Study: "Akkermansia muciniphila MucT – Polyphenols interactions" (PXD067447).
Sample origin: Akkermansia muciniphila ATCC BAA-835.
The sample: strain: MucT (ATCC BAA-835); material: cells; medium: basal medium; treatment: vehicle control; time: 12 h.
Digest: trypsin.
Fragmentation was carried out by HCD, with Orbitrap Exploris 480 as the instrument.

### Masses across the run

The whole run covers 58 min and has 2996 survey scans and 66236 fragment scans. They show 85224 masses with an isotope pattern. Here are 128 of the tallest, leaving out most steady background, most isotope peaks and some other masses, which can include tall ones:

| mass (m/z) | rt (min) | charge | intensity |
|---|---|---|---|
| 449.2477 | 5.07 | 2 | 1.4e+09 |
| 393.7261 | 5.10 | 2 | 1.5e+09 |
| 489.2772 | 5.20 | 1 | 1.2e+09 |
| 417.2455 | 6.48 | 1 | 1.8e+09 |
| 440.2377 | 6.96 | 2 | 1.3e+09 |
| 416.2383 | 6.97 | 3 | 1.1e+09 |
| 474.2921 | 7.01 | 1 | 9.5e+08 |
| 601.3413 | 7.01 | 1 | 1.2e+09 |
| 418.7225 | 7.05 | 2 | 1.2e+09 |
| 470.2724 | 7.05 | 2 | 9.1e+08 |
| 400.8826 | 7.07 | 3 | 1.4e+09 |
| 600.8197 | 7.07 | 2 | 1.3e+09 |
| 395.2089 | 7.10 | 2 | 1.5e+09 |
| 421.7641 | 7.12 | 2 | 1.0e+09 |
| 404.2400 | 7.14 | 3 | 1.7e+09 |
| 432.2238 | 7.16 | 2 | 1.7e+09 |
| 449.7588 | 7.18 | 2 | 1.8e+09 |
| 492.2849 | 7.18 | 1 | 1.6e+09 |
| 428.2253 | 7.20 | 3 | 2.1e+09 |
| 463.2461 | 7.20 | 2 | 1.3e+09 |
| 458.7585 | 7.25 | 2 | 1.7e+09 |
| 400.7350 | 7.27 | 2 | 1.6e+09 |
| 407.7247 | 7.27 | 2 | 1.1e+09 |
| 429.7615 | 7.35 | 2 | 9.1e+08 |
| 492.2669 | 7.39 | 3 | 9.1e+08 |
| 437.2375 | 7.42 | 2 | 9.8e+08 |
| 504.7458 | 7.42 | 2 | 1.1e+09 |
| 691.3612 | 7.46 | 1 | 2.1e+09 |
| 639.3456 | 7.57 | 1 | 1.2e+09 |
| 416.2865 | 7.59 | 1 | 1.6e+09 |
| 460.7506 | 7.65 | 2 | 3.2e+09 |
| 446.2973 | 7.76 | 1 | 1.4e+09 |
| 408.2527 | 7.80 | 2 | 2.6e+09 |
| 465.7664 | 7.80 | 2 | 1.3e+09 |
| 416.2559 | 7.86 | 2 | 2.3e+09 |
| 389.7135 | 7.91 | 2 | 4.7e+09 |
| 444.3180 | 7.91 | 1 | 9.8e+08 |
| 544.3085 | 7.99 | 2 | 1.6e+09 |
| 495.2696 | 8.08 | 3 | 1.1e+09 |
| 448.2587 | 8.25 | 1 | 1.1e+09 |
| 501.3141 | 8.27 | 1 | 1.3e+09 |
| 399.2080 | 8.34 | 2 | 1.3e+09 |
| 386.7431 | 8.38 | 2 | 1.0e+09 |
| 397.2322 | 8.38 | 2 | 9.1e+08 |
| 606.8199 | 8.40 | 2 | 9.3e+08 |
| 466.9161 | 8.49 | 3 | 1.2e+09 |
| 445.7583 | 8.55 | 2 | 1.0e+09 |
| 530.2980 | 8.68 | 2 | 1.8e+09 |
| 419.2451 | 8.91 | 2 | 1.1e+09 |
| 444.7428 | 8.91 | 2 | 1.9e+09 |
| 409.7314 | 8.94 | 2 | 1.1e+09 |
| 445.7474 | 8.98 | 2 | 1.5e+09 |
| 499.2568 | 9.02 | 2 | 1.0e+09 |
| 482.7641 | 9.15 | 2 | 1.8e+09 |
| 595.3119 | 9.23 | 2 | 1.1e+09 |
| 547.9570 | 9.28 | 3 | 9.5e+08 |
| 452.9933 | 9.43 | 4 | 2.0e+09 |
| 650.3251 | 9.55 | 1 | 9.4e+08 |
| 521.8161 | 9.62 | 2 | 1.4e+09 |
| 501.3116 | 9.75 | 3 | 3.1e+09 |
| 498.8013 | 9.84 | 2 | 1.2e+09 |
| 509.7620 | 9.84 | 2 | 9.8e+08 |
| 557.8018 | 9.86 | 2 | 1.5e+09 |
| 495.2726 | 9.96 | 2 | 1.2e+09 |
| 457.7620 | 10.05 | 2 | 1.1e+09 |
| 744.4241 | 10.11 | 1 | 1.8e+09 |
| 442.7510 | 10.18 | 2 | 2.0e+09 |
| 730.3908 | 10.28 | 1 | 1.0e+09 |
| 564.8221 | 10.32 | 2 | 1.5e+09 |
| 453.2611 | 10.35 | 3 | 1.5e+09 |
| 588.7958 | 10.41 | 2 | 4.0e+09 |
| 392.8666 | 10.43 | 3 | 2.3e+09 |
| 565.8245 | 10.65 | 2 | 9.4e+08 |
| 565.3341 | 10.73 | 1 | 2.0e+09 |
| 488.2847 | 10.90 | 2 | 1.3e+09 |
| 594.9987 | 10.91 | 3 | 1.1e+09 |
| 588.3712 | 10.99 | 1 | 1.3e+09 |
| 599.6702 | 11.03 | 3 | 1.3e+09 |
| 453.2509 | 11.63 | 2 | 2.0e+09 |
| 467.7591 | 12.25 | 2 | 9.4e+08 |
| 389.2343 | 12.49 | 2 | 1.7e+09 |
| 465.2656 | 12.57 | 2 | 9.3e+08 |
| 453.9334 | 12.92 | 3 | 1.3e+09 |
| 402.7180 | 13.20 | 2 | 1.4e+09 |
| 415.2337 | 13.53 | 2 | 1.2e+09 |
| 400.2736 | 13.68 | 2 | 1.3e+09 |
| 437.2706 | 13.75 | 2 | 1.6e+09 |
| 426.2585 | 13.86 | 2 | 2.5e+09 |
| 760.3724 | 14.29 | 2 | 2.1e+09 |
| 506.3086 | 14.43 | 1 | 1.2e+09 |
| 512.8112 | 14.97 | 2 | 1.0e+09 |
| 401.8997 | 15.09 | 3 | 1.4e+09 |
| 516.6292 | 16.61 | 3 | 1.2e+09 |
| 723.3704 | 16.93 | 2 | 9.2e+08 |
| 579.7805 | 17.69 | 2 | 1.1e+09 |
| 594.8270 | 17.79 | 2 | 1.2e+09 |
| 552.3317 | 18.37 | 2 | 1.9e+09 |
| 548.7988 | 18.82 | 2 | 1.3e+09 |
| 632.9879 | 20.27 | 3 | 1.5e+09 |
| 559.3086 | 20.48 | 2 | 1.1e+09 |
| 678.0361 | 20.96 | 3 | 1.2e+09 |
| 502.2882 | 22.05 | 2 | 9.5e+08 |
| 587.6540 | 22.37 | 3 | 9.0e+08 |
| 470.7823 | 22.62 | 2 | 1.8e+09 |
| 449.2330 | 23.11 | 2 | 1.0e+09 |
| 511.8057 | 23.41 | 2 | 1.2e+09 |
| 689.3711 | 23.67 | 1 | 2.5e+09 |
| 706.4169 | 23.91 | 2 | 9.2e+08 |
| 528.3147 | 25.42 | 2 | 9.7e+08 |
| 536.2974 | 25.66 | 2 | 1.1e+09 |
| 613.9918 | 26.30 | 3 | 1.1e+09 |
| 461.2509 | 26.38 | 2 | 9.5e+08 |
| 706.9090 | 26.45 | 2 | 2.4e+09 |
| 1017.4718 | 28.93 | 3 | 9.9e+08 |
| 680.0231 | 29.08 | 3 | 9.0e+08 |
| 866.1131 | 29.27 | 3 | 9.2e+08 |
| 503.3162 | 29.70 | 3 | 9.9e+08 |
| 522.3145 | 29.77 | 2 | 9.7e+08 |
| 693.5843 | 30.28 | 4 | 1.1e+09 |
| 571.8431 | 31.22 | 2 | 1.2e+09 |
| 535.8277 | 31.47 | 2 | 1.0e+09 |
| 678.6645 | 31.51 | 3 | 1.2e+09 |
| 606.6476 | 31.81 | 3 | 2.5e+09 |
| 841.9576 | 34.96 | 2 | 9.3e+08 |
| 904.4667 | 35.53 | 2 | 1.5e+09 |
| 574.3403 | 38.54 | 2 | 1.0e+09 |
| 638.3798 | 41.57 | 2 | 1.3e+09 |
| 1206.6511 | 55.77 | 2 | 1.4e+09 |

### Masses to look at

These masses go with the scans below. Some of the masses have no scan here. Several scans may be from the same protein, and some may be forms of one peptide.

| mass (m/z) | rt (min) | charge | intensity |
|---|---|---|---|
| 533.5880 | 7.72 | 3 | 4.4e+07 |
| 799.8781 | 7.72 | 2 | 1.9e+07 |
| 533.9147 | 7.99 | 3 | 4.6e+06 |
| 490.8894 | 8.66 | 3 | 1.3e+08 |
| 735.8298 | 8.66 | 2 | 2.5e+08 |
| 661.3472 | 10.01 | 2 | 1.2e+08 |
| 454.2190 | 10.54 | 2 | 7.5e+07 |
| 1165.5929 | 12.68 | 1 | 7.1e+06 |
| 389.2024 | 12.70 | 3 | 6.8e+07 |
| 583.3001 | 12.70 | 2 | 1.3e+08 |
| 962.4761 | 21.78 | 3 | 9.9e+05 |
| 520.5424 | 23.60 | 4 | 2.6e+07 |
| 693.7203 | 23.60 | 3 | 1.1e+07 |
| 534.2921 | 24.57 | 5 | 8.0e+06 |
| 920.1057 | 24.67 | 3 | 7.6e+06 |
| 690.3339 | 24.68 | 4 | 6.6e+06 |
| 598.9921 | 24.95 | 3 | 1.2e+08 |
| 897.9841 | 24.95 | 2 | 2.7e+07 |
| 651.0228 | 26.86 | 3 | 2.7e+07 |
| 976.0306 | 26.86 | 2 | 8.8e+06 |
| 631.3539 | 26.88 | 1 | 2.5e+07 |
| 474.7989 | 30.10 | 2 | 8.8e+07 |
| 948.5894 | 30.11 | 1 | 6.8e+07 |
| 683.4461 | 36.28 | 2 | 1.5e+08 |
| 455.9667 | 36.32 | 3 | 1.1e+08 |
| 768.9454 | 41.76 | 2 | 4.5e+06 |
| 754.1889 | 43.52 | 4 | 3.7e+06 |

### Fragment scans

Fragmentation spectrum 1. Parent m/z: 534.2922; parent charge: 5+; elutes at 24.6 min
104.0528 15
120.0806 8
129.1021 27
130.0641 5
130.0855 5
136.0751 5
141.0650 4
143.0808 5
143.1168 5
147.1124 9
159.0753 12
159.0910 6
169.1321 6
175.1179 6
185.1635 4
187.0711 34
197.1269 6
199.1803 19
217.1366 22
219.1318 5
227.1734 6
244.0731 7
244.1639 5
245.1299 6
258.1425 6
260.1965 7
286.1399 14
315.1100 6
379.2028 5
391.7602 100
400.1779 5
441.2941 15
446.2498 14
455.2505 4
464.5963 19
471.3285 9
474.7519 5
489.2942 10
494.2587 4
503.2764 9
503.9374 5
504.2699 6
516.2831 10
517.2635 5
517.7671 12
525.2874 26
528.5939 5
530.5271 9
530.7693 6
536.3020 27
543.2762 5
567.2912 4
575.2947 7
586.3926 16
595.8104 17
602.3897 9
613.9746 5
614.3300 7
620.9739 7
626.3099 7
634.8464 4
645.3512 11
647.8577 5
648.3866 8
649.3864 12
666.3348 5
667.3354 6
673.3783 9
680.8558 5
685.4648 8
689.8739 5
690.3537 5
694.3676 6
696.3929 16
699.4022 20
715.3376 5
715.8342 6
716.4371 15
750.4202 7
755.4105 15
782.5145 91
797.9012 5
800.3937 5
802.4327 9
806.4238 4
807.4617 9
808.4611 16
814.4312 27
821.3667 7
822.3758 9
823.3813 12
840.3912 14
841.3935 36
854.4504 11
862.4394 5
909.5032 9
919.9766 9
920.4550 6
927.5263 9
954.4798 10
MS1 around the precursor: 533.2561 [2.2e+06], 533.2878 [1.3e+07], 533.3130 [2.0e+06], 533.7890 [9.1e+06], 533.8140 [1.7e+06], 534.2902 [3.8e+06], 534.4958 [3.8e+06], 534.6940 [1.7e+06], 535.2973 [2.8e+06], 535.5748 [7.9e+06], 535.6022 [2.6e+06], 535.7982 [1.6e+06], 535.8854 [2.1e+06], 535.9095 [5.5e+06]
Candidate sequences:
  MLESKGVKTHLVADVDDINIDVKK, probability 0.90
Source protein: Phosphoribosylaminoimidazole-succinocarboxamide synthase (purC, B2UP00)
Peak annotations: 129.1021 (y1-H2O), 217.1366 (a2), 699.4022 (y6-NH3), 716.4371 (y6), 755.4105 (b14^2), 104.0528 (Imm-M), 489.2942 (y4), 602.3897 (y5), 147.1124 (y1), 927.5263 (y8-NH3), 919.9766 (b17^2), 245.1299 (b2), 504.2699 (b14^3 M+1), 130.0855 (y1-NH3), 503.9374 (b14^3), 862.4394 (b16^2)

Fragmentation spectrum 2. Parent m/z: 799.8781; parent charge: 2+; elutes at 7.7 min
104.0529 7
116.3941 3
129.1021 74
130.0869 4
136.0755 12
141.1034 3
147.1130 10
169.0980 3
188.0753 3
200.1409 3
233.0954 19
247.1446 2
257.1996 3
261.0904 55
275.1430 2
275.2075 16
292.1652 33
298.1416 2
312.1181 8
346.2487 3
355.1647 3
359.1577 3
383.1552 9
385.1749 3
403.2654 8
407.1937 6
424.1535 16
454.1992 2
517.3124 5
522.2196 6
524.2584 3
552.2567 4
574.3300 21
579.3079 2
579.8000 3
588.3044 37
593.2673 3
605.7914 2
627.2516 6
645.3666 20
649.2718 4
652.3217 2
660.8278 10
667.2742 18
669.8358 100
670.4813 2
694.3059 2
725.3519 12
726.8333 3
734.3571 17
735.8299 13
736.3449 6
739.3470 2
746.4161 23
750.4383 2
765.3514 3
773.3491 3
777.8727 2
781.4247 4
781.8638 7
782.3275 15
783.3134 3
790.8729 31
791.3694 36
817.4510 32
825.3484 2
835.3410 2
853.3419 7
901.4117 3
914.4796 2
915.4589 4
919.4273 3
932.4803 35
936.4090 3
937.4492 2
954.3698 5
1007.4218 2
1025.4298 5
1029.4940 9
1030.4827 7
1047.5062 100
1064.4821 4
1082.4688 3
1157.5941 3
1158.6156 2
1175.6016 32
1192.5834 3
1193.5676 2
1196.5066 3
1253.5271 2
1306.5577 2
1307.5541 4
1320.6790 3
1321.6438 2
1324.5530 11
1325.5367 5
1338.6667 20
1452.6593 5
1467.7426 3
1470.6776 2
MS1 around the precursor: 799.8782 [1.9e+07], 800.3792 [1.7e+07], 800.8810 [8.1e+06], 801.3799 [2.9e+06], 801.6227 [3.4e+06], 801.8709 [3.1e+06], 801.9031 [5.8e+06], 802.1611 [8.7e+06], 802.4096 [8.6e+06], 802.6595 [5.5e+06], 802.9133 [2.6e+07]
Candidate sequences:
  MEYKDDATAGNGAKK, probability 0.99
Source protein: Phosphoribosylaminoimidazole-succinocarboxamide synthase (purC, B2UP00)
Peak annotations: 1047.5062 (y11), 669.8358 (y13^2), 129.1021 (y1-H2O), 261.0904 (b2), 588.3044 (y12^2), 791.3694 (precursor-NH3^2), 932.4803 (y10), 292.1652 (YK internal), 817.4510 (y9), 1175.6016 (y12), 790.8729 (precursor-H2O^2), 746.4161 (y8), 574.3300 (y6), 645.3666 (y7), 1338.6667 (y13), 233.0954 (a2), 667.2742 (b5), 734.3571 (y14^2), 424.1535 (b3), 275.2075 (y2), 136.0755 (Imm-Y), 725.3519 (y14-H2O^2), 1324.5530 (b13), 147.1130 (y1), 660.8278 (y13-H2O^2), 1029.4940 (y11-H2O), 403.2654 (y4), 104.0529 (Imm-M), 1030.4827 (y11-NH3), 853.3419 (b7), 627.2516 (b12^2), 522.2196 (YKDD internal), 407.1937 (YKD internal), 1452.6593 (b14), 517.3124 (y5), 1025.4298 (b9), 649.2718 (b5-H2O), 552.2567 (b4), 130.0869 (y1-NH3), 915.4589 (y10-NH3), 579.8000 (y12-NH3^2), 1196.5066 (b11), 257.1996 (y2-H2O), 1157.5941 (y12-H2O), 346.2487 (y3), 200.1409 (AK internal), 524.2584 (y11^2), 359.1577 (KDD internal), 726.8333 (b14^2), 579.3079 (y12-H2O^2), 1321.6438 (y13-NH3), 1007.4218 (b9-H2O), 914.4796 (y10-H2O), 825.3484 (a7), 835.3410 (b7-H2O), 1253.5271 (b12)

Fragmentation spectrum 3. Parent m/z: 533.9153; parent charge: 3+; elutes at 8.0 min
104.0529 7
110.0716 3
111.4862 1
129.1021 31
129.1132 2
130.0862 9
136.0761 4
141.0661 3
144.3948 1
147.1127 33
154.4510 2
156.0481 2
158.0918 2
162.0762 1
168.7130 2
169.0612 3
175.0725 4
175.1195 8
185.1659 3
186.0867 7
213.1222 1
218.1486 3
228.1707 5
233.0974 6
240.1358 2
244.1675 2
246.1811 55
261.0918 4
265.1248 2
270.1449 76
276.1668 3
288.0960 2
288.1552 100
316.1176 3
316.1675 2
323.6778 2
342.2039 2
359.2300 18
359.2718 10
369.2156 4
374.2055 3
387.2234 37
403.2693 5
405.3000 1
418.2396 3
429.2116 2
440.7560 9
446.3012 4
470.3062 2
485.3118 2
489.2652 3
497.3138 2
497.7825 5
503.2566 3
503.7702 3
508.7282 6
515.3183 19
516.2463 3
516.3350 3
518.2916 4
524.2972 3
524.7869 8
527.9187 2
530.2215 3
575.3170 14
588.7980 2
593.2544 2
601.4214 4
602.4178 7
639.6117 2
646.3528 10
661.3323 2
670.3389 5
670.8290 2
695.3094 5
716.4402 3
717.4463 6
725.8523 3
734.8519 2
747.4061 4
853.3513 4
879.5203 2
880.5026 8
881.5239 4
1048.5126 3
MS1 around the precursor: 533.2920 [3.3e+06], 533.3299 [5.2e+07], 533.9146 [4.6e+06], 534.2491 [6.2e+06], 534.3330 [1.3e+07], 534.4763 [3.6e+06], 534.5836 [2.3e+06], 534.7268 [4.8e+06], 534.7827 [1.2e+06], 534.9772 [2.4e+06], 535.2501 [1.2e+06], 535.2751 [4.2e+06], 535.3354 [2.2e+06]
Relative to scan 2, this peptide measures about 0.98 Da heavier. Shared peaks include scan 2's b2, b7, y1 and y4. Moved by the same mass, divided by the ion's charge: scan 2's y5 to 518.2916, y6 to 575.3170, y7 to 646.3528, y8 to 747.4061, y12^2 to 588.7980.
Candidate sequences:
  MEYKDDATAGN(deam)GAKK, probability 0.98
Source protein: Phosphoribosylaminoimidazole-succinocarboxamide synthase (purC, B2UP00)
Peak annotations: 147.1127 (y1), 129.1021 (y1-H2O), 575.3170 (y6), 646.3528 (y7), 130.0862 (y1-NH3), 104.0529 (Imm-M), 233.0974 (a2), 403.2693 (y4), 670.3389 (y13^2), 136.0761 (Imm-Y), 518.2916 (y5), 853.3513 (b7), 261.0918 (b2), 747.4061 (y8), 374.2055 (y8^2), 725.8523 (y14-H2O^2), 323.6778 (y7^2), 734.8519 (y14^2), 527.9187 (precursor-H2O^3), 588.7980 (y12^2), 661.3323 (y13-H2O^2)

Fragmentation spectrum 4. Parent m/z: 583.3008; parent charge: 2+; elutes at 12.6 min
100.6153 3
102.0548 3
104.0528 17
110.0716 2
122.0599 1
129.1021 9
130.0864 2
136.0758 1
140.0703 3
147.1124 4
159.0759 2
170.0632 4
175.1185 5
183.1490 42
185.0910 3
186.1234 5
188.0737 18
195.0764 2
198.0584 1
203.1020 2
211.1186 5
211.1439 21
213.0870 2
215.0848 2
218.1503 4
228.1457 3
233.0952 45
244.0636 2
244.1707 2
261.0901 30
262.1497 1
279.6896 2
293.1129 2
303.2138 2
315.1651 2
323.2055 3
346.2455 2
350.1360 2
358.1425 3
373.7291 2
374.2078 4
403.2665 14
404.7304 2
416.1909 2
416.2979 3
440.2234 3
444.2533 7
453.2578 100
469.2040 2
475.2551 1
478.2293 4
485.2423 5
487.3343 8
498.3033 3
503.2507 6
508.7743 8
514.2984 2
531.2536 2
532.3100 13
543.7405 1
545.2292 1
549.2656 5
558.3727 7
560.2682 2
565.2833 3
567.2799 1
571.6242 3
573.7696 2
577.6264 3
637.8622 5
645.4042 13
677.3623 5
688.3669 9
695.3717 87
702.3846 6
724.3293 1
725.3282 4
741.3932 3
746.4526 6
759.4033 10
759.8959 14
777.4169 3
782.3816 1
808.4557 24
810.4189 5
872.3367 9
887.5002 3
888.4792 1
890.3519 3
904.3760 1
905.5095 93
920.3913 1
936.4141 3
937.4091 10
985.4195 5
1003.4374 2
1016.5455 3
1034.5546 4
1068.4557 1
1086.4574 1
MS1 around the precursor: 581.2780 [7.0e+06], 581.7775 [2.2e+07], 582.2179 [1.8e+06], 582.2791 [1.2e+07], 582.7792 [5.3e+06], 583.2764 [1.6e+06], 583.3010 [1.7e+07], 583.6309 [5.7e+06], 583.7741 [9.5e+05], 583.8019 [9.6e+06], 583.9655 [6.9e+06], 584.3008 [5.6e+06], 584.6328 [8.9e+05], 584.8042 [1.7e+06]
Candidate sequences:
  MEPIYEGKAK, probability 0.99
Source protein: Phosphoribosylaminoimidazole-succinocarboxamide synthase (purC, B2UP00)
Peak annotations: 453.2578 (y8^2), 905.5095 (y8), 695.3717 (y6), 233.0952 (a2), 183.1490 (PI-CO internal), 261.0901 (b2), 808.4557 (y7), 211.1439 (PI internal), 104.0528 (Imm-M), 403.2665 (y4), 532.3100 (y5), 129.1021 (y1-H2O), 688.3669 (PIYEGK internal), 508.7743 (y9-H2O^2), 444.2533 (y8-H2O^2), 503.2507 (EPIY internal), 186.1234 (GK internal), 677.3623 (y6-H2O), 374.2078 (PIY internal), 147.1124 (y1), 1034.5546 (y9), 478.2293 (YEGK internal), 218.1503 (y2), 102.0548 (Imm-E), 358.1425 (b3), 887.5002 (y8-H2O), 1016.5455 (y9-H2O), 514.2984 (y5-H2O), 404.7304 (y7^2), 346.2455 (y3), 560.2682 (PIYEG internal), 315.1651 (EGK internal), 293.1129 (YE internal), 130.0864 (y1-NH3), 350.1360 (YEG internal), 136.0758 (Imm-Y), 888.4792 (y8-NH3)

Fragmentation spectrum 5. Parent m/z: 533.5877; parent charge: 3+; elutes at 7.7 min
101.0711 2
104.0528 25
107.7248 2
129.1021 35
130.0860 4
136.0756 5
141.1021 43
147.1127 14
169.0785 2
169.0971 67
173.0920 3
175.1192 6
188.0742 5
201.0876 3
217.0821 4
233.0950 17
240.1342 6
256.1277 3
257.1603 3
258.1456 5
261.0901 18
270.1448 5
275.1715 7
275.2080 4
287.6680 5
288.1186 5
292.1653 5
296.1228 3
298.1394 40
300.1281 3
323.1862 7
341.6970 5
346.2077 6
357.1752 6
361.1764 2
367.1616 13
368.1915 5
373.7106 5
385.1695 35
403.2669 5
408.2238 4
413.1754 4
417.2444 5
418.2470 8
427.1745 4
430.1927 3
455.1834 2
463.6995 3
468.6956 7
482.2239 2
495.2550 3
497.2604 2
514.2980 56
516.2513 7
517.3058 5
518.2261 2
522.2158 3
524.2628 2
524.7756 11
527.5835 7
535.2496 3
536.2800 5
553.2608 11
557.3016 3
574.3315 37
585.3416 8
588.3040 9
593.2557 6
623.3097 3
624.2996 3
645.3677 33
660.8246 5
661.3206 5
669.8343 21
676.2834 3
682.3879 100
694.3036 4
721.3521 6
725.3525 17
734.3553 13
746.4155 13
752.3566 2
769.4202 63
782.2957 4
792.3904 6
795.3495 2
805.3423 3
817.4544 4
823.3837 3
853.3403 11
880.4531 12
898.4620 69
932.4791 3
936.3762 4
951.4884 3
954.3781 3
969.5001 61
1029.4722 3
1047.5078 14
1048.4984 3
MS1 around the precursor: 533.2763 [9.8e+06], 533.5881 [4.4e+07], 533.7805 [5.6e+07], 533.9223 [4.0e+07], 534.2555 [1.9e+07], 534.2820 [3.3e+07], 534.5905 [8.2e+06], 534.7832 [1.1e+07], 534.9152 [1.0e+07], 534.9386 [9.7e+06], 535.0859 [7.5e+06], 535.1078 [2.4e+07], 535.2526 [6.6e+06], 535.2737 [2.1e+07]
The same neutral mass as scan 2, in a different charge state and at about the same time. Shared peaks include scan 2's y8, y9, y10, y11, y11^2, y12^2, y13^2 and y14^2.
Candidate sequences:
  MEYKDDATAGNGAKK, probability 0.99
Source protein: Phosphoribosylaminoimidazole-succinocarboxamide synthase (purC, B2UP00)
Peak annotations: 574.3315 (y6), 129.1021 (y1-H2O), 645.3677 (y7), 104.0528 (Imm-M), 669.8343 (y13^2), 261.0901 (b2), 725.3525 (y14-H2O^2), 233.0950 (a2), 1047.5078 (y11), 147.1127 (y1), 734.3553 (y14^2), 746.4155 (y8), 853.3403 (b7), 588.3040 (y12^2), 323.1862 (y7^2), 527.5835 (precursor-H2O^3), 468.6956 (b8-H2O^2), 287.6680 (y6^2), 661.3206 (y13-NH3^2), 373.7106 (y8^2), 517.3058 (y5), 660.8246 (y13-H2O^2), 136.0756 (Imm-Y), 403.2669 (y4), 288.1186 (DAT internal), 275.2080 (y2), 130.0860 (y1-NH3), 427.1745 (b7^2), 817.4544 (y9), 936.3762 (b8-H2O), 782.2957 (b6), 954.3781 (b8), 557.3016 (y6-NH3), 430.1927 (KDDA internal), 300.1281 (AGNG internal), 932.4791 (y10), 257.1603 (GAK internal), 522.2158 (YKDD internal), 524.2628 (y11^2)

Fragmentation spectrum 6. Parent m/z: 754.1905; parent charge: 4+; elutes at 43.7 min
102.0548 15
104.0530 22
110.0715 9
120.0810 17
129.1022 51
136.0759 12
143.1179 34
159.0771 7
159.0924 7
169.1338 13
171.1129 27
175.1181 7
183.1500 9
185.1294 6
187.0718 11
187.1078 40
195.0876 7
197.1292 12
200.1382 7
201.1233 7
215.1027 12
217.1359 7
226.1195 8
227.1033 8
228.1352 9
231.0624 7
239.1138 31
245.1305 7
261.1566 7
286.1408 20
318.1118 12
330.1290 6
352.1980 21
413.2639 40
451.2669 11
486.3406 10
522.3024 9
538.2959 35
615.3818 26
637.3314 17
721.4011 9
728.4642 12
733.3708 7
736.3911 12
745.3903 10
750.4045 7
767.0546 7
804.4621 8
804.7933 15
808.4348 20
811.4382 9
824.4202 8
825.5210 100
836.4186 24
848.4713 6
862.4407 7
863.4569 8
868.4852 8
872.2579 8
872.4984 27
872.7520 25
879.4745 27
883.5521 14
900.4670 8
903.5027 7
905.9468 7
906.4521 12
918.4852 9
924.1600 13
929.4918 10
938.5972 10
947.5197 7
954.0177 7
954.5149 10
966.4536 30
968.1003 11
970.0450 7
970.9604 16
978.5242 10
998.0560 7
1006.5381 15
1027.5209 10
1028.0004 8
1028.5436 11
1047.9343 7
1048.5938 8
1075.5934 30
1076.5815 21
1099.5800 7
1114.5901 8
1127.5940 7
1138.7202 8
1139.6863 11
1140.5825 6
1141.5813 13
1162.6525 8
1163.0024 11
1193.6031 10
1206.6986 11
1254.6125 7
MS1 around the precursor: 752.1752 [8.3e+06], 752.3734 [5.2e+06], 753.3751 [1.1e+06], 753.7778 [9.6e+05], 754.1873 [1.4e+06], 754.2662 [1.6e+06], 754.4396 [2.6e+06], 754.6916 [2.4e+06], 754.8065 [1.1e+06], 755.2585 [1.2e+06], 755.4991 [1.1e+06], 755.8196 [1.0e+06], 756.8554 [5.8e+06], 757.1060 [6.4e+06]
Candidate sequences:
  THLVADVDDINIDVKKVSILPLEVIVR, probability 0.99
Source protein: Phosphoribosylaminoimidazole-succinocarboxamide synthase (purC, B2UP00)
Peak annotations: 825.5210 (y7), 413.2639 (y7^2), 239.1138 (b2), 966.4536 (b9), 615.3818 (y5), 352.1980 (b3), 286.1408 (VAD internal), 637.3314 (b6), 102.0548 (Imm-E), 728.4642 (y6), 736.3911 (b7), 968.1003 (y17^2), 451.2669 (b4), 486.3406 (y4), 938.5972 (y8), 110.0715 (Imm-H), 522.3024 (b5), 1138.7202 (y10), 175.1181 (y1), 330.1290 (DVD internal)

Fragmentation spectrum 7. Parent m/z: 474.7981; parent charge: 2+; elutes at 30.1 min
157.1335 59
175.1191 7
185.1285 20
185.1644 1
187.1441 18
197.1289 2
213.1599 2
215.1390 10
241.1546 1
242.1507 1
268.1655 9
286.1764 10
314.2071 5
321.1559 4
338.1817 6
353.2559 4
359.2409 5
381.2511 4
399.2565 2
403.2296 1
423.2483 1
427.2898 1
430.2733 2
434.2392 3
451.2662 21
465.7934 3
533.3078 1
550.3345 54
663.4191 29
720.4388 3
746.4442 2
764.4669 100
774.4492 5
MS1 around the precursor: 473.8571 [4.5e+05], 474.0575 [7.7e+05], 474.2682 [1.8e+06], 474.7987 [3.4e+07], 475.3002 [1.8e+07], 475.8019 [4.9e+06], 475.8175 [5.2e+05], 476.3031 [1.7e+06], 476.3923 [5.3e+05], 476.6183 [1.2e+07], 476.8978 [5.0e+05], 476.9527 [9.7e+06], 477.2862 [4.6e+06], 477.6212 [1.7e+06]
Candidate sequences:
  AITLVIYR, probability 0.99
Source protein: Phosphoribosylaminoimidazole-succinocarboxamide synthase (purC, B2UP00)
Peak annotations: 764.4669 (y6), 157.1335 (a2), 550.3345 (y4), 663.4191 (y5), 451.2662 (y3), 185.1285 (b2), 187.1441 (IT-CO internal), 215.1390 (IT internal), 286.1764 (b3), 268.1655 (b3-H2O), 175.1191 (y1), 338.1817 (y2), 314.2071 (TLV internal), 321.1559 (y2-NH3), 381.2511 (b4-H2O), 465.7934 (precursor-H2O^2), 434.2392 (y3-NH3), 430.2733 (y7-H2O^2), 213.1599 (LV internal), 399.2565 (b4), 197.1289 (IT-H2O internal), 185.1644 (LV-CO internal), 427.2898 (ITLV internal), 533.3078 (y4-NH3)

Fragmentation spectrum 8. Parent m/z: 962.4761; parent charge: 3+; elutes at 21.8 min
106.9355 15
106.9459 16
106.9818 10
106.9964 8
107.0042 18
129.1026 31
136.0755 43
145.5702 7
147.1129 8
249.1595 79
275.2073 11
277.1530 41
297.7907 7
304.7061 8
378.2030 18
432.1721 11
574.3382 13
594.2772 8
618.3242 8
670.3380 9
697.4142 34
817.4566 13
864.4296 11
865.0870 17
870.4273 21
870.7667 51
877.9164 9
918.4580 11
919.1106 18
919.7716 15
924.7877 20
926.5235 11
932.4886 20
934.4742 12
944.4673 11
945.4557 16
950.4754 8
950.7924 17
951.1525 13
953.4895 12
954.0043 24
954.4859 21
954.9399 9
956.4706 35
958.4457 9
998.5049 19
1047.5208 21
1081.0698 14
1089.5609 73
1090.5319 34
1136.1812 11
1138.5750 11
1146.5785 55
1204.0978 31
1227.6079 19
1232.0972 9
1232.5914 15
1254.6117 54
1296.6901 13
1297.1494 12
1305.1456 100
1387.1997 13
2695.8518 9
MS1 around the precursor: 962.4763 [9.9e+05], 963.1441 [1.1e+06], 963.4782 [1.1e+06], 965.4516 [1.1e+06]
Relative to scan 2, this peptide measures about 1286.66 Da heavier. Shared peaks include that scan's y1, y2, y6, y9, y10 and y11.
Candidate sequences:
  LYTTDNPNVLRMEYKDDATAGNGAKK, probability 0.99
Source protein: Phosphoribosylaminoimidazole-succinocarboxamide synthase (purC, B2UP00)
Peak annotations: 1305.1456 (y24^2), 249.1595 (a2), 1089.5609 (y20^2), 1146.5785 (y21^2), 1254.6117 (y23^2), 870.7667 (y24^3 M+1), 136.0755 (Imm-Y), 277.1530 (b2), 956.4706 (precursor-H2O^3), 129.1026 (y1-H2O), 1204.0978 (y22^2), 1047.5208 (y11), 870.4273 (y24^3), 924.7877 (y25^3), 932.4886 (y10), 378.2030 (b3), 574.3382 (y6), 817.4566 (y9), 934.4742 (y17^2), 275.2073 (y2), 432.1721 (TTDN internal), 877.9164 (y16^2), 594.2772 (b5), 147.1129 (y1)

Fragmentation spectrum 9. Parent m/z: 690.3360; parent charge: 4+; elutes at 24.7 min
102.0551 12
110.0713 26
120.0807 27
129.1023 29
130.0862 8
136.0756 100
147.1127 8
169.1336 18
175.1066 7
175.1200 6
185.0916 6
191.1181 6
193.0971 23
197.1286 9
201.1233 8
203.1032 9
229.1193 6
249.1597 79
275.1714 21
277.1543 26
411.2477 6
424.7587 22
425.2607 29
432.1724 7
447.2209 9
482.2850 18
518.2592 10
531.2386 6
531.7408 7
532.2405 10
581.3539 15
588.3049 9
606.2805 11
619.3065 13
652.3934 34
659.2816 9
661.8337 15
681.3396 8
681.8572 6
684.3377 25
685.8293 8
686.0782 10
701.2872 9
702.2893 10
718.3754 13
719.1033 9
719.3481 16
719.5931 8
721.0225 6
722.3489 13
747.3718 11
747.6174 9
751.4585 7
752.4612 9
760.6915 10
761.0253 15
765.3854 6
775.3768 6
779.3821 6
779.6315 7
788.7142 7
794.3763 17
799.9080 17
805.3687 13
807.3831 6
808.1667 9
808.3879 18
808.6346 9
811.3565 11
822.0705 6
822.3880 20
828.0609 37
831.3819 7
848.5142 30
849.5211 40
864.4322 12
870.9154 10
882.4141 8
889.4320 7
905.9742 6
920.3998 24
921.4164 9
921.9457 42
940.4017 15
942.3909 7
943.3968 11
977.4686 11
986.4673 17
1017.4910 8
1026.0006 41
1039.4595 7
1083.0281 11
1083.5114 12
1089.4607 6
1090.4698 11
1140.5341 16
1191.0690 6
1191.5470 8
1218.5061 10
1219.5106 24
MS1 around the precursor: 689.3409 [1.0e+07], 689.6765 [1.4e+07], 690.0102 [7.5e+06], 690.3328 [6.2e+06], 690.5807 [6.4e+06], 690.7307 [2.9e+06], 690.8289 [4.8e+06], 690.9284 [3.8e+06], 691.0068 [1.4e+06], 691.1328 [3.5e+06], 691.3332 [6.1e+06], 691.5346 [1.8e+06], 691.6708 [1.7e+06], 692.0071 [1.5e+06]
Against scan 8, the neutral mass is about 127.09 Da lighter. The peaks in common include scan 8's b2 and y1. Shifted by that mass, divided by the ion's charge: scan 8's y17^2 to 870.9154 (y16^2 here), y20^2 to 1026.0006 (y19^2 here), y21^2 to 1083.0281 (y20^2 here), y22^2 to 1140.5341 (y21^2 here), y23^2 to 1191.0690 (y22^2 here).
Candidate sequences:
  LYTTDNPNVLRMEYKDDATAGN(deam)GAK, probability 0.90
Source protein: Phosphoribosylaminoimidazole-succinocarboxamide synthase (purC, B2UP00)
Peak annotations: 136.0756 (Imm-Y), 249.1597 (a2), 1026.0006 (y19^2), 828.0609 (y23^3), 129.1023 (y1-H2O), 277.1543 (b2), 684.3377 (y19^3), 920.3998 (y10), 275.1714 (y3), 794.3763 (y22^3), 1140.5341 (y21^2), 761.0253 (y21^3 M+1), 619.3065 (y7), 805.3687 (b7), 722.3489 (y20^3), 102.0551 (Imm-E), 1083.0281 (y20^2), 606.2805 (y12^2), 977.4686 (b16^2), 518.2592 (y6), 760.6915 (y21^3), 686.0782 (precursor-NH3^4), 870.9154 (y16^2), 447.2209 (y5), 201.1233 (y2-NH3), 882.4141 (y24^3), 685.8293 (precursor-H2O^4), 1017.4910 (y19-NH3^2), 130.0862 (y1-NH3), 147.1127 (y1), 432.1724 (TTDN internal), 1191.0690 (y22^2), 765.3854 (b13-H2O^2)

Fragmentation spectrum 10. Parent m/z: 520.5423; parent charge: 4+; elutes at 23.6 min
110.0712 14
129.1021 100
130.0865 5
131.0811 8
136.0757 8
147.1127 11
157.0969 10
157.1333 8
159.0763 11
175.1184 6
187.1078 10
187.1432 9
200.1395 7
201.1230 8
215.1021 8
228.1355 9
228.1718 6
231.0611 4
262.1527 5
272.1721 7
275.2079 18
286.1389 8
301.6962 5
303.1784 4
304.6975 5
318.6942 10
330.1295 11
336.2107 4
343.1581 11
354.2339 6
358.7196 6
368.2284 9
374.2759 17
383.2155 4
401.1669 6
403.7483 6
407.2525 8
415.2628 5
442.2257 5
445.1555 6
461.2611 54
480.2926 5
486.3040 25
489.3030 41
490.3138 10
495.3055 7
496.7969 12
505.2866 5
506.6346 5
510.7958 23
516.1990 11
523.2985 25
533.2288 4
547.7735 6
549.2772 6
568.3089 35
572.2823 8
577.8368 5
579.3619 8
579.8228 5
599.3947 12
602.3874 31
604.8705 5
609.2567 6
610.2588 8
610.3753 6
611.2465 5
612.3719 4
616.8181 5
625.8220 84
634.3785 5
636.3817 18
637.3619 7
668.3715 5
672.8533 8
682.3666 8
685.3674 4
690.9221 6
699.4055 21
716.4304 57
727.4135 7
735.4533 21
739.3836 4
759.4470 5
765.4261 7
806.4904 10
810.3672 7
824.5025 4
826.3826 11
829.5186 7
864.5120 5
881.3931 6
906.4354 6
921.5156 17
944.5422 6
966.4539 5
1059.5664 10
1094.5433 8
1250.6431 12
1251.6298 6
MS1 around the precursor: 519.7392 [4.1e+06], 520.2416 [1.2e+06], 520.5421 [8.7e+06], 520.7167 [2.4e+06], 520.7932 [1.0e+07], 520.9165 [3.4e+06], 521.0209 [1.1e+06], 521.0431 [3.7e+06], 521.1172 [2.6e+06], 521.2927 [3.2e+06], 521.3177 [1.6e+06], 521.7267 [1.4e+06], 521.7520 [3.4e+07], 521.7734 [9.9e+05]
Against scan 1, this peptide measures about 588.28 Da lighter. Shared peaks include that scan's y1, y4, y5 and y6. Shifted by that mass, divided by the ion's charge: that scan's b14^2 to 461.2611 (b9^2 here), b16^2 to 568.3089 (b11^2 here), b17^2 to 625.8220 (b12^2 here).
Candidate sequences:
  GVKTHLVADVDDINIDVKK, probability 0.99
Source protein: Phosphoribosylaminoimidazole-succinocarboxamide synthase (purC, B2UP00)
Peak annotations: 129.1021 (a2), 625.8220 (b12^2), 716.4304 (y6), 461.2611 (b9^2), 489.3030 (y4), 568.3089 (b11^2), 602.3874 (y5), 523.2985 (b5), 510.7958 (b10^2), 735.4533 (b7), 699.4055 (y6-NH3), 275.2079 (y2), 636.3817 (b6), 921.5156 (b9), 374.2759 (y3), 110.0712 (Imm-H), 1250.6431 (b12), 343.1581 (DIN internal), 330.1295 (DVD internal), 147.1127 (y1), 318.6942 (b6^2), 1059.5664 (y9), 157.0969 (b2), 187.1078 (DV-CO internal), 806.4904 (b8), 368.2284 (b7^2), 228.1355 (IN internal), 286.1389 (VAD internal), 215.1021 (DV internal), 682.3666 (b13^2), 672.8533 (y12^2), 200.1395 (IN-CO internal), 495.3055 (a5), 829.5186 (y7), 944.5422 (y8), 445.1555 (DVDD internal), 228.1718 (VK internal), 358.7196 (y6^2), 401.1669 (ADVD internal), 403.7483 (b8^2), 579.8228 (y10^2), 301.6962 (y5^2), 415.2628 (y7^2), 130.0865 (y1-NH3), 480.2926 (KTHL internal), 262.1527 (b5^2), 505.2866 (b5-H2O), 616.8181 (b12-H2O^2), 739.3836 (b14^2), 231.0611 (DD internal)

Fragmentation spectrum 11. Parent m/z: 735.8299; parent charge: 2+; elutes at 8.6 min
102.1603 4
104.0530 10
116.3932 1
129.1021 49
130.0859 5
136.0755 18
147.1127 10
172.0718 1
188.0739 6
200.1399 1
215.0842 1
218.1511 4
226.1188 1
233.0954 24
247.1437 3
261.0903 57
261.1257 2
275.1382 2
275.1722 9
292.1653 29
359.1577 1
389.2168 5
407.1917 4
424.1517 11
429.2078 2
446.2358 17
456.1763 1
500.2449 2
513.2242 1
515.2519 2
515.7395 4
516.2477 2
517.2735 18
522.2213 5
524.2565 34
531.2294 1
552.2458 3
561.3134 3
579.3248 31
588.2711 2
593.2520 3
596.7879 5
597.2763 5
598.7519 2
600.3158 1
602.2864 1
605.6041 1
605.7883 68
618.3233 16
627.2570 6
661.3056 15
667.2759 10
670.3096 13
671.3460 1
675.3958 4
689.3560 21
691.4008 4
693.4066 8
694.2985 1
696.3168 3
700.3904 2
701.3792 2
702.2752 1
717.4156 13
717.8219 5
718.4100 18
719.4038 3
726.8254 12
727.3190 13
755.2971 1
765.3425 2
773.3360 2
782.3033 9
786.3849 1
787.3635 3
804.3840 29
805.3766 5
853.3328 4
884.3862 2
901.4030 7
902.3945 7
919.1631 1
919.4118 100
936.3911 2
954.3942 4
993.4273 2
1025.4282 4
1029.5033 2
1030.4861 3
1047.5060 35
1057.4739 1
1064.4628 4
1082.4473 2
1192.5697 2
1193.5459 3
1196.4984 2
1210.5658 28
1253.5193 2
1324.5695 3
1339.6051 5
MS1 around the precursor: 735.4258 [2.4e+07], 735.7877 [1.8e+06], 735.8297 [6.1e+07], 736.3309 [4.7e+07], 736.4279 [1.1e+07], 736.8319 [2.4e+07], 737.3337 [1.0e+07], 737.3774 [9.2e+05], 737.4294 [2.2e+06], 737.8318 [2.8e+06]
Compared with scan 5, the neutral mass is about 128.10 Da lighter. The peaks in common include scan 5's b2, b6, b7, b8 and y1. Shifted by that mass: that scan's y4 to 275.1722 (y3 here), y5 to 389.2168 (y4 here), y6 to 446.2358 (y5 here), y7 to 517.2735 (y6 here), y8 to 618.3233 (y7 here).
Candidate sequences:
  MEYKDDATAGNGAK, probability 0.99
Source protein: Phosphoribosylaminoimidazole-succinocarboxamide synthase (purC, B2UP00)
Peak annotations: 919.4118 (y10), 605.7883 (y12^2), 261.0903 (b2), 129.1021 (y1-H2O), 1047.5060 (y11), 524.2565 (y11^2), 804.3840 (y9), 292.1653 (YK internal), 1210.5658 (y12), 233.0954 (a2), 689.3560 (y8), 136.0755 (Imm-Y), 517.2735 (y6), 446.2358 (y5), 618.3233 (y7), 661.3056 (y13-H2O^2), 727.3190 (precursor-NH3^2), 670.3096 (y13^2), 726.8254 (precursor-H2O^2), 424.1517 (b3), 147.1127 (y1), 667.2759 (b5), 104.0530 (Imm-M), 782.3033 (b6), 275.1722 (y3), 901.4030 (y10-H2O), 902.3945 (y10-NH3), 627.2570 (b12^2), 597.2763 (y12-NH3^2), 1339.6051 (y13), 389.2168 (y4), 596.7879 (y12-H2O^2), 130.0859 (y1-NH3), 522.2213 (YKDD internal), 853.3328 (b7), 515.7395 (y11-NH3^2), 407.1917 (YKD internal), 218.1511 (y2), 1025.4282 (b9), 954.3942 (b8), 1030.4861 (y11-NH3), 1193.5459 (y12-NH3), 552.2458 (b4), 1324.5695 (b13), 787.3635 (y9-NH3), 1082.4473 (b10), 936.3911 (b8-H2O), 1029.5033 (y11-H2O), 500.2449 (y6-NH3), 515.2519 (y11-H2O^2), 429.2078 (y5-NH3), 1196.4984 (b11), 1192.5697 (y12-H2O), 598.7519 (b11^2), 1253.5193 (b12), 513.2242 (b9^2), 200.1399 (y2-H2O), 172.0718 (GN internal), 600.3158 (y7-H2O), 359.1577 (KDD internal), 786.3849 (y9-H2O), 671.3460 (y8-H2O)

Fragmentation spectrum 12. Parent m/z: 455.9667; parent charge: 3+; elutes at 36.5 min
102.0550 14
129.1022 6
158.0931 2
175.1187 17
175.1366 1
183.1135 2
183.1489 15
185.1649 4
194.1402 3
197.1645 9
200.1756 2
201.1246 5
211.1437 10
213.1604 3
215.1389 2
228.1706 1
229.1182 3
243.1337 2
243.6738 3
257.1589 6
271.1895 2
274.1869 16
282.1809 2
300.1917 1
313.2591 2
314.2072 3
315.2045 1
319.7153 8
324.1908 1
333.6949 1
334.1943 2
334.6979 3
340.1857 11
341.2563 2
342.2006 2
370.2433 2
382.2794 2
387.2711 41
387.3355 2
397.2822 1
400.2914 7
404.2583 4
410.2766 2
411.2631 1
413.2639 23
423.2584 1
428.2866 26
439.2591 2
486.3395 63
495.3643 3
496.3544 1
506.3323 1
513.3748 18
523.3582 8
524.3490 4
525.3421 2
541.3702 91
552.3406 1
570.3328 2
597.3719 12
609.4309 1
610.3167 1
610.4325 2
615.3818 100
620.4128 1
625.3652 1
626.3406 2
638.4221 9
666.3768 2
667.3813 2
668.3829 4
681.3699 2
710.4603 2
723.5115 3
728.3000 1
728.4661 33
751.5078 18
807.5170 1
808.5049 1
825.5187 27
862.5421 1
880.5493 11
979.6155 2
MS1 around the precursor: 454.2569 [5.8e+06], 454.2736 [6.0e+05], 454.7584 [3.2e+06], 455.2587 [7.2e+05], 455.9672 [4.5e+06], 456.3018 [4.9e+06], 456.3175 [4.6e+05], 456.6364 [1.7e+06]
Relative to scan 6, the neutral mass is about 1647.85 Da lighter. Shared peaks include scan 6's y1, y4, y5, y6, y7 and y7^2.
Candidate sequences:
  KVSILPLEVIVR, probability 0.99
Source protein: Phosphoribosylaminoimidazole-succinocarboxamide synthase (purC, B2UP00)
Peak annotations: 615.3818 (y5), 541.3702 (b5), 486.3395 (y4), 387.2711 (y3), 728.4661 (y6), 825.5187 (y7), 428.2866 (b4), 413.2639 (y7^2), 513.3748 (a5), 751.5078 (b7), 175.1187 (y1), 274.1869 (y2), 102.0550 (Imm-E), 597.3719 (y5-H2O), 880.5493 (b8), 340.1857 (PLE internal), 211.1437 (b2-NH3), 638.4221 (b6), 319.7153 (b6^2), 523.3582 (b5-H2O), 400.2914 (a4), 257.1589 (y2-NH3), 201.1246 (SI internal), 524.3490 (b5-NH3), 404.2583 (y7-H2O^2), 185.1649 (VI-CO internal), 213.1604 (VI internal), 723.5115 (a7), 194.1402 (y3^2), 243.6738 (y4^2), 314.2072 (SIL internal), 229.1182 (EV internal), 410.2766 (b4-H2O), 282.1809 (VSI-H2O internal), 200.1756 (a2), 610.4325 (a6), 271.1895 (b5^2), 342.2006 (LEV internal), 215.1389 (LE-CO internal), 183.1135 (SI-H2O internal), 370.2433 (y3-NH3), 710.4603 (y6-H2O), 979.6155 (b9), 243.1337 (LE internal), 158.0931 (y1-NH3), 324.1908 (LEV-H2O internal), 552.3406 (PLEVI internal), 315.2045 (b3), 228.1706 (b2), 620.4128 (b6-H2O), 411.2631 (b4-NH3), 862.5421 (b8-H2O), 300.1917 (VSI internal)

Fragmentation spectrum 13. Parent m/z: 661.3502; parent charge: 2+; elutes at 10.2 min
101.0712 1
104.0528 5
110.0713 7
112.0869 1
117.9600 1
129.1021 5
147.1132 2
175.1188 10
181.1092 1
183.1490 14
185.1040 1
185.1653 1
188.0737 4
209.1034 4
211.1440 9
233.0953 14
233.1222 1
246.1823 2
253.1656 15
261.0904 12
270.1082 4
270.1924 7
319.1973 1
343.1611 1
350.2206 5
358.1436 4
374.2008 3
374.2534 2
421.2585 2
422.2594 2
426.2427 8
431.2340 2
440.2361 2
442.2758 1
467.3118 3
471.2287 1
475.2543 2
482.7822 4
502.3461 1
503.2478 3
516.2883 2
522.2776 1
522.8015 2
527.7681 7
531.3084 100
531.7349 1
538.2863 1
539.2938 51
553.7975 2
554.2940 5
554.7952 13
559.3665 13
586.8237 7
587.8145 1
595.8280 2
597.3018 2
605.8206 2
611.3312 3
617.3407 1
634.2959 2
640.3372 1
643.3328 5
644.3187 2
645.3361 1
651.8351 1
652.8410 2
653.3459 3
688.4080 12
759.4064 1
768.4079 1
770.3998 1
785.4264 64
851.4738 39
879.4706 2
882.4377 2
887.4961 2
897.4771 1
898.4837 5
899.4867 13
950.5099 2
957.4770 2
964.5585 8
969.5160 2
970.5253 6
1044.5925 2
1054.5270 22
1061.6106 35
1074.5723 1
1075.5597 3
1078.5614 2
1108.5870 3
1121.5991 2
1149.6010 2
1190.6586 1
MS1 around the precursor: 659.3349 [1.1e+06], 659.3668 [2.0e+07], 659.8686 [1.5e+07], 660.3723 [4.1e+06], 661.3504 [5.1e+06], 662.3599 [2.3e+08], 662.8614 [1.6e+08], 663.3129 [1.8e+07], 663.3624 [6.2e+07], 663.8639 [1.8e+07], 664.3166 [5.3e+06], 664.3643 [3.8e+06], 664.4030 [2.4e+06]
Compared with scan 4, this peptide measures about 156.10 Da heavier. Shared peaks include that scan's b2 and b3. Shifted by that mass: scan 4's y2 to 374.2534 (y3 here), y3 to 502.3461 (y4 here), y4 to 559.3665 (y5 here), y5 to 688.4080 (y6 here), y6 to 851.4738 (y7 here).
Candidate sequences:
  MEPIYEGKAKR, probability 0.99
Source protein: Phosphoribosylaminoimidazole-succinocarboxamide synthase (purC, B2UP00)
Peak annotations: 531.3084 (y9^2), 851.4738 (y7), 1061.6106 (y9), 183.1490 (PI-CO internal), 233.0953 (a2), 559.3665 (y5), 261.0904 (b2), 688.4080 (y6), 175.1188 (y1), 211.1440 (PI internal), 426.2427 (y7^2), 964.5585 (y8), 586.8237 (y10-H2O^2), 104.0528 (Imm-M), 482.7822 (y8^2), 358.1436 (b3), 653.3459 (precursor-NH3^2 M+1), 503.2478 (EPIY internal), 652.8410 (precursor-NH3^2), 595.8280 (y10^2), 374.2534 (y3), 1044.5925 (y9-NH3), 634.2959 (b5), 1190.6586 (y10), 471.2287 (b4), 502.3461 (y4), 112.0869 (Imm-R-NH3)

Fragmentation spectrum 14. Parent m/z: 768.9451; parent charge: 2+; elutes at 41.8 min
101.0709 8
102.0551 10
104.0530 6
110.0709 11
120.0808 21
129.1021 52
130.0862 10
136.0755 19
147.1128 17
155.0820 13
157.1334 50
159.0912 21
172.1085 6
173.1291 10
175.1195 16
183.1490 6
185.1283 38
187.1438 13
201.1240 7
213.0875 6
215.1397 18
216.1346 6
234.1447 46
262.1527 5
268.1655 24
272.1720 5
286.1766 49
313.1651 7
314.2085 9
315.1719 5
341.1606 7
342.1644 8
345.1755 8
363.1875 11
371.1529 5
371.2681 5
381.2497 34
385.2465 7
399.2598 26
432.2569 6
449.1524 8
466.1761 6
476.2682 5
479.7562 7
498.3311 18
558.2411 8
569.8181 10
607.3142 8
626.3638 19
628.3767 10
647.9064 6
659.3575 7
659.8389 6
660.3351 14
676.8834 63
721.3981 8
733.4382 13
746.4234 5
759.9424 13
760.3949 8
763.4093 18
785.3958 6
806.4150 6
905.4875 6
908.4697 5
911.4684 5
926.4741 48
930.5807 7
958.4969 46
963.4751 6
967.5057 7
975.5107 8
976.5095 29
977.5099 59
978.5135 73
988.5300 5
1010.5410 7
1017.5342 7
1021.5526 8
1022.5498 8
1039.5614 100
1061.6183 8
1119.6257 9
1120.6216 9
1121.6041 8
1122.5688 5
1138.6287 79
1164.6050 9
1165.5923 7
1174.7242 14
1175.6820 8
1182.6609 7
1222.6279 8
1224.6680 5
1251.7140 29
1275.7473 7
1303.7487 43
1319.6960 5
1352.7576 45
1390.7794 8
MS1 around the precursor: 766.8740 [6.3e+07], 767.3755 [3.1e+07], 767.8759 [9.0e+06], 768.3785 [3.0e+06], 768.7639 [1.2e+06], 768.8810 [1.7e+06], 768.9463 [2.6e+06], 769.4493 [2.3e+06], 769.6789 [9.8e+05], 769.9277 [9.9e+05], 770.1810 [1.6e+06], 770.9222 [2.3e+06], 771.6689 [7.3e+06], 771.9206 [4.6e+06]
Compared with scan 7, the neutral mass is about 588.29 Da heavier. Recurring here: that scan's b2, b3 and b4. Moved by the same mass: that scan's y1 to 763.4093 (y6 here), y2 to 926.4741 (y7 here), y3 to 1039.5614 (y8 here), y4 to 1138.6287 (y9 here), y5 to 1251.7140 (y10 here).
Candidate sequences:
  AITLVIYRMLESK, probability 0.99
Source protein: Phosphoribosylaminoimidazole-succinocarboxamide synthase (purC, B2UP00)
Peak annotations: 1039.5614 (y8), 1138.6287 (y9), 676.8834 (y11^2), 129.1021 (y1-H2O), 157.1334 (a2), 286.1766 (b3), 926.4741 (y7), 234.1447 (y2), 1352.7576 (y11), 1303.7487 (b11), 185.1283 (b2), 381.2497 (b4-H2O), 1251.7140 (y10), 399.2598 (b4), 268.1655 (b3-H2O), 626.3638 (y10^2), 136.0755 (Imm-Y), 763.4093 (y6), 498.3311 (b5), 215.1397 (IT internal), 147.1128 (y1), 759.9424 (precursor-H2O^2), 187.1438 (IT-CO internal), 363.1875 (y3), 569.8181 (y9^2), 102.0551 (Imm-E), 130.0862 (y1-NH3), 1120.6216 (y9-H2O), 314.2085 (TLV internal), 607.3142 (y5), 1022.5498 (y8-H2O M+1), 1021.5526 (y8-H2O), 1061.6183 (b9), 1121.6041 (y9-NH3), 345.1755 (y3-H2O), 1390.7794 (b12), 1275.7473 (a11), 930.5807 (b8), 216.1346 (y2-H2O), 104.0530 (Imm-M), 371.2681 (a4), 476.2682 (y4), 908.4697 (y7-H2O)

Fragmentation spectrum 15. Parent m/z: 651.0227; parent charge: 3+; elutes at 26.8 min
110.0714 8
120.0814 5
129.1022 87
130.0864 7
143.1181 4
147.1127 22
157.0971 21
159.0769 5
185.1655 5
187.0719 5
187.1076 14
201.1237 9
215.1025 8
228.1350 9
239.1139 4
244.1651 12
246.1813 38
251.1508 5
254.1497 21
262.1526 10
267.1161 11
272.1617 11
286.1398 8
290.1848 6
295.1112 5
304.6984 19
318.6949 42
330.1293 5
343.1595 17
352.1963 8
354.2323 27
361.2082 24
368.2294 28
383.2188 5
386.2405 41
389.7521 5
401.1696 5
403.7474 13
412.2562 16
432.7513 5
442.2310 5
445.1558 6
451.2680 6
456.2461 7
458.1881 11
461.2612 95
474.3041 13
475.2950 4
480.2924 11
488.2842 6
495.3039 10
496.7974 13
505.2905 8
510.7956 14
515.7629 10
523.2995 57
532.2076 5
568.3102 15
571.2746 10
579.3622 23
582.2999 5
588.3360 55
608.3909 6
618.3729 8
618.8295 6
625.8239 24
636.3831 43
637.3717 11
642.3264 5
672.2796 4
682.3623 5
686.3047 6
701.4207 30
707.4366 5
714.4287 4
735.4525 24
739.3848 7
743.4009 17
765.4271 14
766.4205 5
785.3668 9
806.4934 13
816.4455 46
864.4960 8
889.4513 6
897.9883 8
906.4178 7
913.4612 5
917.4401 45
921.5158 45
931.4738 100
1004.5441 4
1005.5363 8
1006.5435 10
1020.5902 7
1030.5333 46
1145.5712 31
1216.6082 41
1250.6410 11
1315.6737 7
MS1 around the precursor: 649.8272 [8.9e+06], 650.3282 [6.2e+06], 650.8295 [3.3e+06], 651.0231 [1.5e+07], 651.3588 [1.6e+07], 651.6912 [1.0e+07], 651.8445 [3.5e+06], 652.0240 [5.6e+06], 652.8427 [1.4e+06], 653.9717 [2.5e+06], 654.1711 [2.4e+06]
Compared with scan 10, the neutral mass is about 128.09 Da lighter. Recurring here: scan 10's b9^2, b10^2, b11^2, b12, b12^2, b13^2, b14^2 and y1. Shifted by that mass: that scan's y3 to 246.1813 (y2 here), y4 to 361.2082 (y3 here), y6 to 588.3360 (y5 here), y7 to 701.4207 (y6 here), y8 to 816.4455 (y7 here).
Candidate sequences:
  GVKTHLVADVDDINIDVK, probability 0.99
Source protein: Phosphoribosylaminoimidazole-succinocarboxamide synthase (purC, B2UP00)
Peak annotations: 931.4738 (y8), 461.2612 (b9^2), 129.1022 (a2), 523.2995 (b5), 588.3360 (y5), 816.4455 (y7), 1030.5333 (y9), 921.5158 (b9), 636.3831 (b6), 318.6949 (b6^2), 1216.6082 (y11), 386.2405 (b4), 246.1813 (y2), 1145.5712 (y10), 701.4207 (y6), 368.2294 (b7^2), 361.2082 (y3), 625.8239 (b12^2), 735.4525 (b7), 147.1127 (y1), 157.0971 (b2), 343.1595 (DIN internal), 568.3102 (b11^2), 187.1076 (DV-CO internal), 510.7956 (b10^2), 403.7474 (b8^2), 806.4934 (b8), 480.2924 (KTHL internal), 1250.6410 (b12), 458.1881 (DDIN internal), 262.1526 (b5^2), 495.3039 (a5), 228.1350 (IN internal), 897.9883 (y16^2), 215.1025 (DV internal), 505.2905 (b5-H2O), 110.0714 (Imm-H), 286.1398 (VAD internal), 618.3729 (b6-H2O), 352.1963 (THL internal), 1315.6737 (y12), 1020.5902 (b10), 130.0864 (y1-NH3), 739.3848 (b14^2), 456.2461 (DINI internal), 608.3909 (a6), 451.2680 (THLV internal), 445.1558 (DVDD internal), 401.1696 (ADVD internal), 682.3623 (b13^2), 442.2310 (NIDV internal), 251.1508 (HL internal), 913.4612 (y8-H2O), 330.1293 (DVD internal), 187.0719 (AD internal), 159.0769 (AD-CO internal), 239.1139 (TH internal)

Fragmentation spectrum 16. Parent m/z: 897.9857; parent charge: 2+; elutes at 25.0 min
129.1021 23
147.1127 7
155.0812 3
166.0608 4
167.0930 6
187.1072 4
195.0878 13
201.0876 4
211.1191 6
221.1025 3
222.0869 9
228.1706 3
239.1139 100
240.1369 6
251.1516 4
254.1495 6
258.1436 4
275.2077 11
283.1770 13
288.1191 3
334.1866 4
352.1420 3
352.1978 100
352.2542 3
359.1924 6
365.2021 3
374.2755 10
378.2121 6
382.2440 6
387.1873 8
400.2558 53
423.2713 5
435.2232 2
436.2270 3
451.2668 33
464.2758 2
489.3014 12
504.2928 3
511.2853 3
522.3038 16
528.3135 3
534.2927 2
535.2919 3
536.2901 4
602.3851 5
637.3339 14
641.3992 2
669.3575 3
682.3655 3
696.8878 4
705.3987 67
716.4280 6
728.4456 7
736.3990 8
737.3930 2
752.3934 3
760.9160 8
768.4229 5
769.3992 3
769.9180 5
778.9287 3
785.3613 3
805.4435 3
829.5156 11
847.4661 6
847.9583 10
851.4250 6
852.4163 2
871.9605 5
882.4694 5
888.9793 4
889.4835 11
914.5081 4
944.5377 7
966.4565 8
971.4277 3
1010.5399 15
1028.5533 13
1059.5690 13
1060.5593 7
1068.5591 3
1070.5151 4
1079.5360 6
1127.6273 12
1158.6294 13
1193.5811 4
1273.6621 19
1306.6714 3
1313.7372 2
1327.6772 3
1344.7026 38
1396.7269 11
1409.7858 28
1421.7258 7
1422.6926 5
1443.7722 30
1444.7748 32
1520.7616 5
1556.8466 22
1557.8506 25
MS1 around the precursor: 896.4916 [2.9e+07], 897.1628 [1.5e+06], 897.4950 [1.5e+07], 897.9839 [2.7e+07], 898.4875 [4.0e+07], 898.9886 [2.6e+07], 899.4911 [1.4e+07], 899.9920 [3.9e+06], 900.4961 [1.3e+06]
Against scan 10, the neutral mass is about 284.18 Da lighter. The peaks in common include that scan's y2, y3, y4, y5, y6, y7, y8 and y9. Shifted by that mass: scan 10's b5 to 239.1139 (b2 here), b6 to 352.1978 (b3 here), b7 to 451.2668 (b4 here), b8 to 522.3038 (b5 here), b9 to 637.3339 (b6 here).
Candidate sequences:
  THLVADVDDINIDVKK, probability 0.99
Source protein: Phosphoribosylaminoimidazole-succinocarboxamide synthase (purC, B2UP00)
Peak annotations: 352.1978 (b3), 239.1139 (b2), 1344.7026 (y12), 451.2668 (b4), 1444.7748 (y13 M+1), 1443.7722 (y13), 1557.8506 (y14 M+1), 129.1021 (y1-H2O), 1556.8466 (y14), 1273.6621 (y11), 522.3038 (b5), 637.3339 (b6), 1158.6294 (y10), 1059.5690 (y9), 489.3014 (y4), 829.5156 (y7), 275.2077 (y2), 374.2755 (y3), 736.3990 (b7), 966.4565 (b9), 944.5377 (y8), 147.1127 (y1), 847.4661 (y15^2), 851.4250 (b8), 716.4280 (y6), 211.1191 (a2), 1079.5360 (b10), 769.9180 (y14-H2O^2), 1520.7616 (b14), 423.2713 (a4), 602.3851 (y5), 334.1866 (b3-H2O), 888.9793 (precursor-H2O^2), 1193.5811 (b11), 251.1516 (HL internal), 228.1706 (VK internal), 778.9287 (y14^2), 1306.6714 (b12), 221.1025 (b2-H2O), 504.2928 (b5-H2O), 1327.6772 (y12-NH3)

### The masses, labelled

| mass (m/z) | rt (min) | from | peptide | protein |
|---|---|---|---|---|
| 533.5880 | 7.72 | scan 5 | MEYKDDATAGNGAKK | purC |
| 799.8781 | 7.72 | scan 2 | MEYKDDATAGNGAKK | purC |
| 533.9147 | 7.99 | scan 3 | MEYKDDATAGN(deam)GAKK | purC |
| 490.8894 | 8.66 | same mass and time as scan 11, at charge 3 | MEYKDDATAGNGAK | purC |
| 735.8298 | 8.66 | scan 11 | MEYKDDATAGNGAK | purC |
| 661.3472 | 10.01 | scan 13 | MEPIYEGKAKR | purC |
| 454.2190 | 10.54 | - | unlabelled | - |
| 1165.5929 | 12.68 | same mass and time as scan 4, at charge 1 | MEPIYEGKAK | purC |
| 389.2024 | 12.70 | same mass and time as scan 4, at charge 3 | MEPIYEGKAK | purC |
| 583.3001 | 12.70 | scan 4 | MEPIYEGKAK | purC |
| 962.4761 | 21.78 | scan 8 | LYTTDNPNVLRMEYKDDATAGNGAKK | purC |
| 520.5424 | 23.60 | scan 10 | GVKTHLVADVDDINIDVKK | purC |
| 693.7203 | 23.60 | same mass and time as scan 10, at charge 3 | GVKTHLVADVDDINIDVKK | purC |
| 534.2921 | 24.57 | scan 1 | MLESKGVKTHLVADVDDINIDVKK | purC |
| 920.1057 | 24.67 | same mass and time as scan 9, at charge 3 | LYTTDNPNVLRMEYKDDATAGN(deam)GAK | purC |
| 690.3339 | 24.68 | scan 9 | LYTTDNPNVLRMEYKDDATAGN(deam)GAK | purC |
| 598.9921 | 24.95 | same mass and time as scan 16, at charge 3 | THLVADVDDINIDVKK | purC |
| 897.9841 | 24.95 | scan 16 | THLVADVDDINIDVKK | purC |
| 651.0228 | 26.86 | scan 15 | GVKTHLVADVDDINIDVK | purC |
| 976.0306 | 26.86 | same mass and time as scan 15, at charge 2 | GVKTHLVADVDDINIDVK | purC |
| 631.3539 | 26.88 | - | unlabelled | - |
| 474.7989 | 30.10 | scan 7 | AITLVIYR | purC |
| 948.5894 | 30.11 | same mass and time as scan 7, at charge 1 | AITLVIYR | purC |
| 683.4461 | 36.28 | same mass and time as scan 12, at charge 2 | KVSILPLEVIVR | purC |
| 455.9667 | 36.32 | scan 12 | KVSILPLEVIVR | purC |
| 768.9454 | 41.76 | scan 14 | AITLVIYRMLESK | purC |
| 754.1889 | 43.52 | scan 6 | THLVADVDDINIDVKKVSILPLEVIVR | purC |

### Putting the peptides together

- Scans 1, 2, 3, 4, 5, 6, 7, 8, 9, 10, 11, 12, 13, 14, 15 and 16: 14 peptides of Phosphoribosylaminoimidazole-succinocarboxamide synthase (purC, B2UP00). These scans cover residues 1-37 and 49-91 of its 236 residues.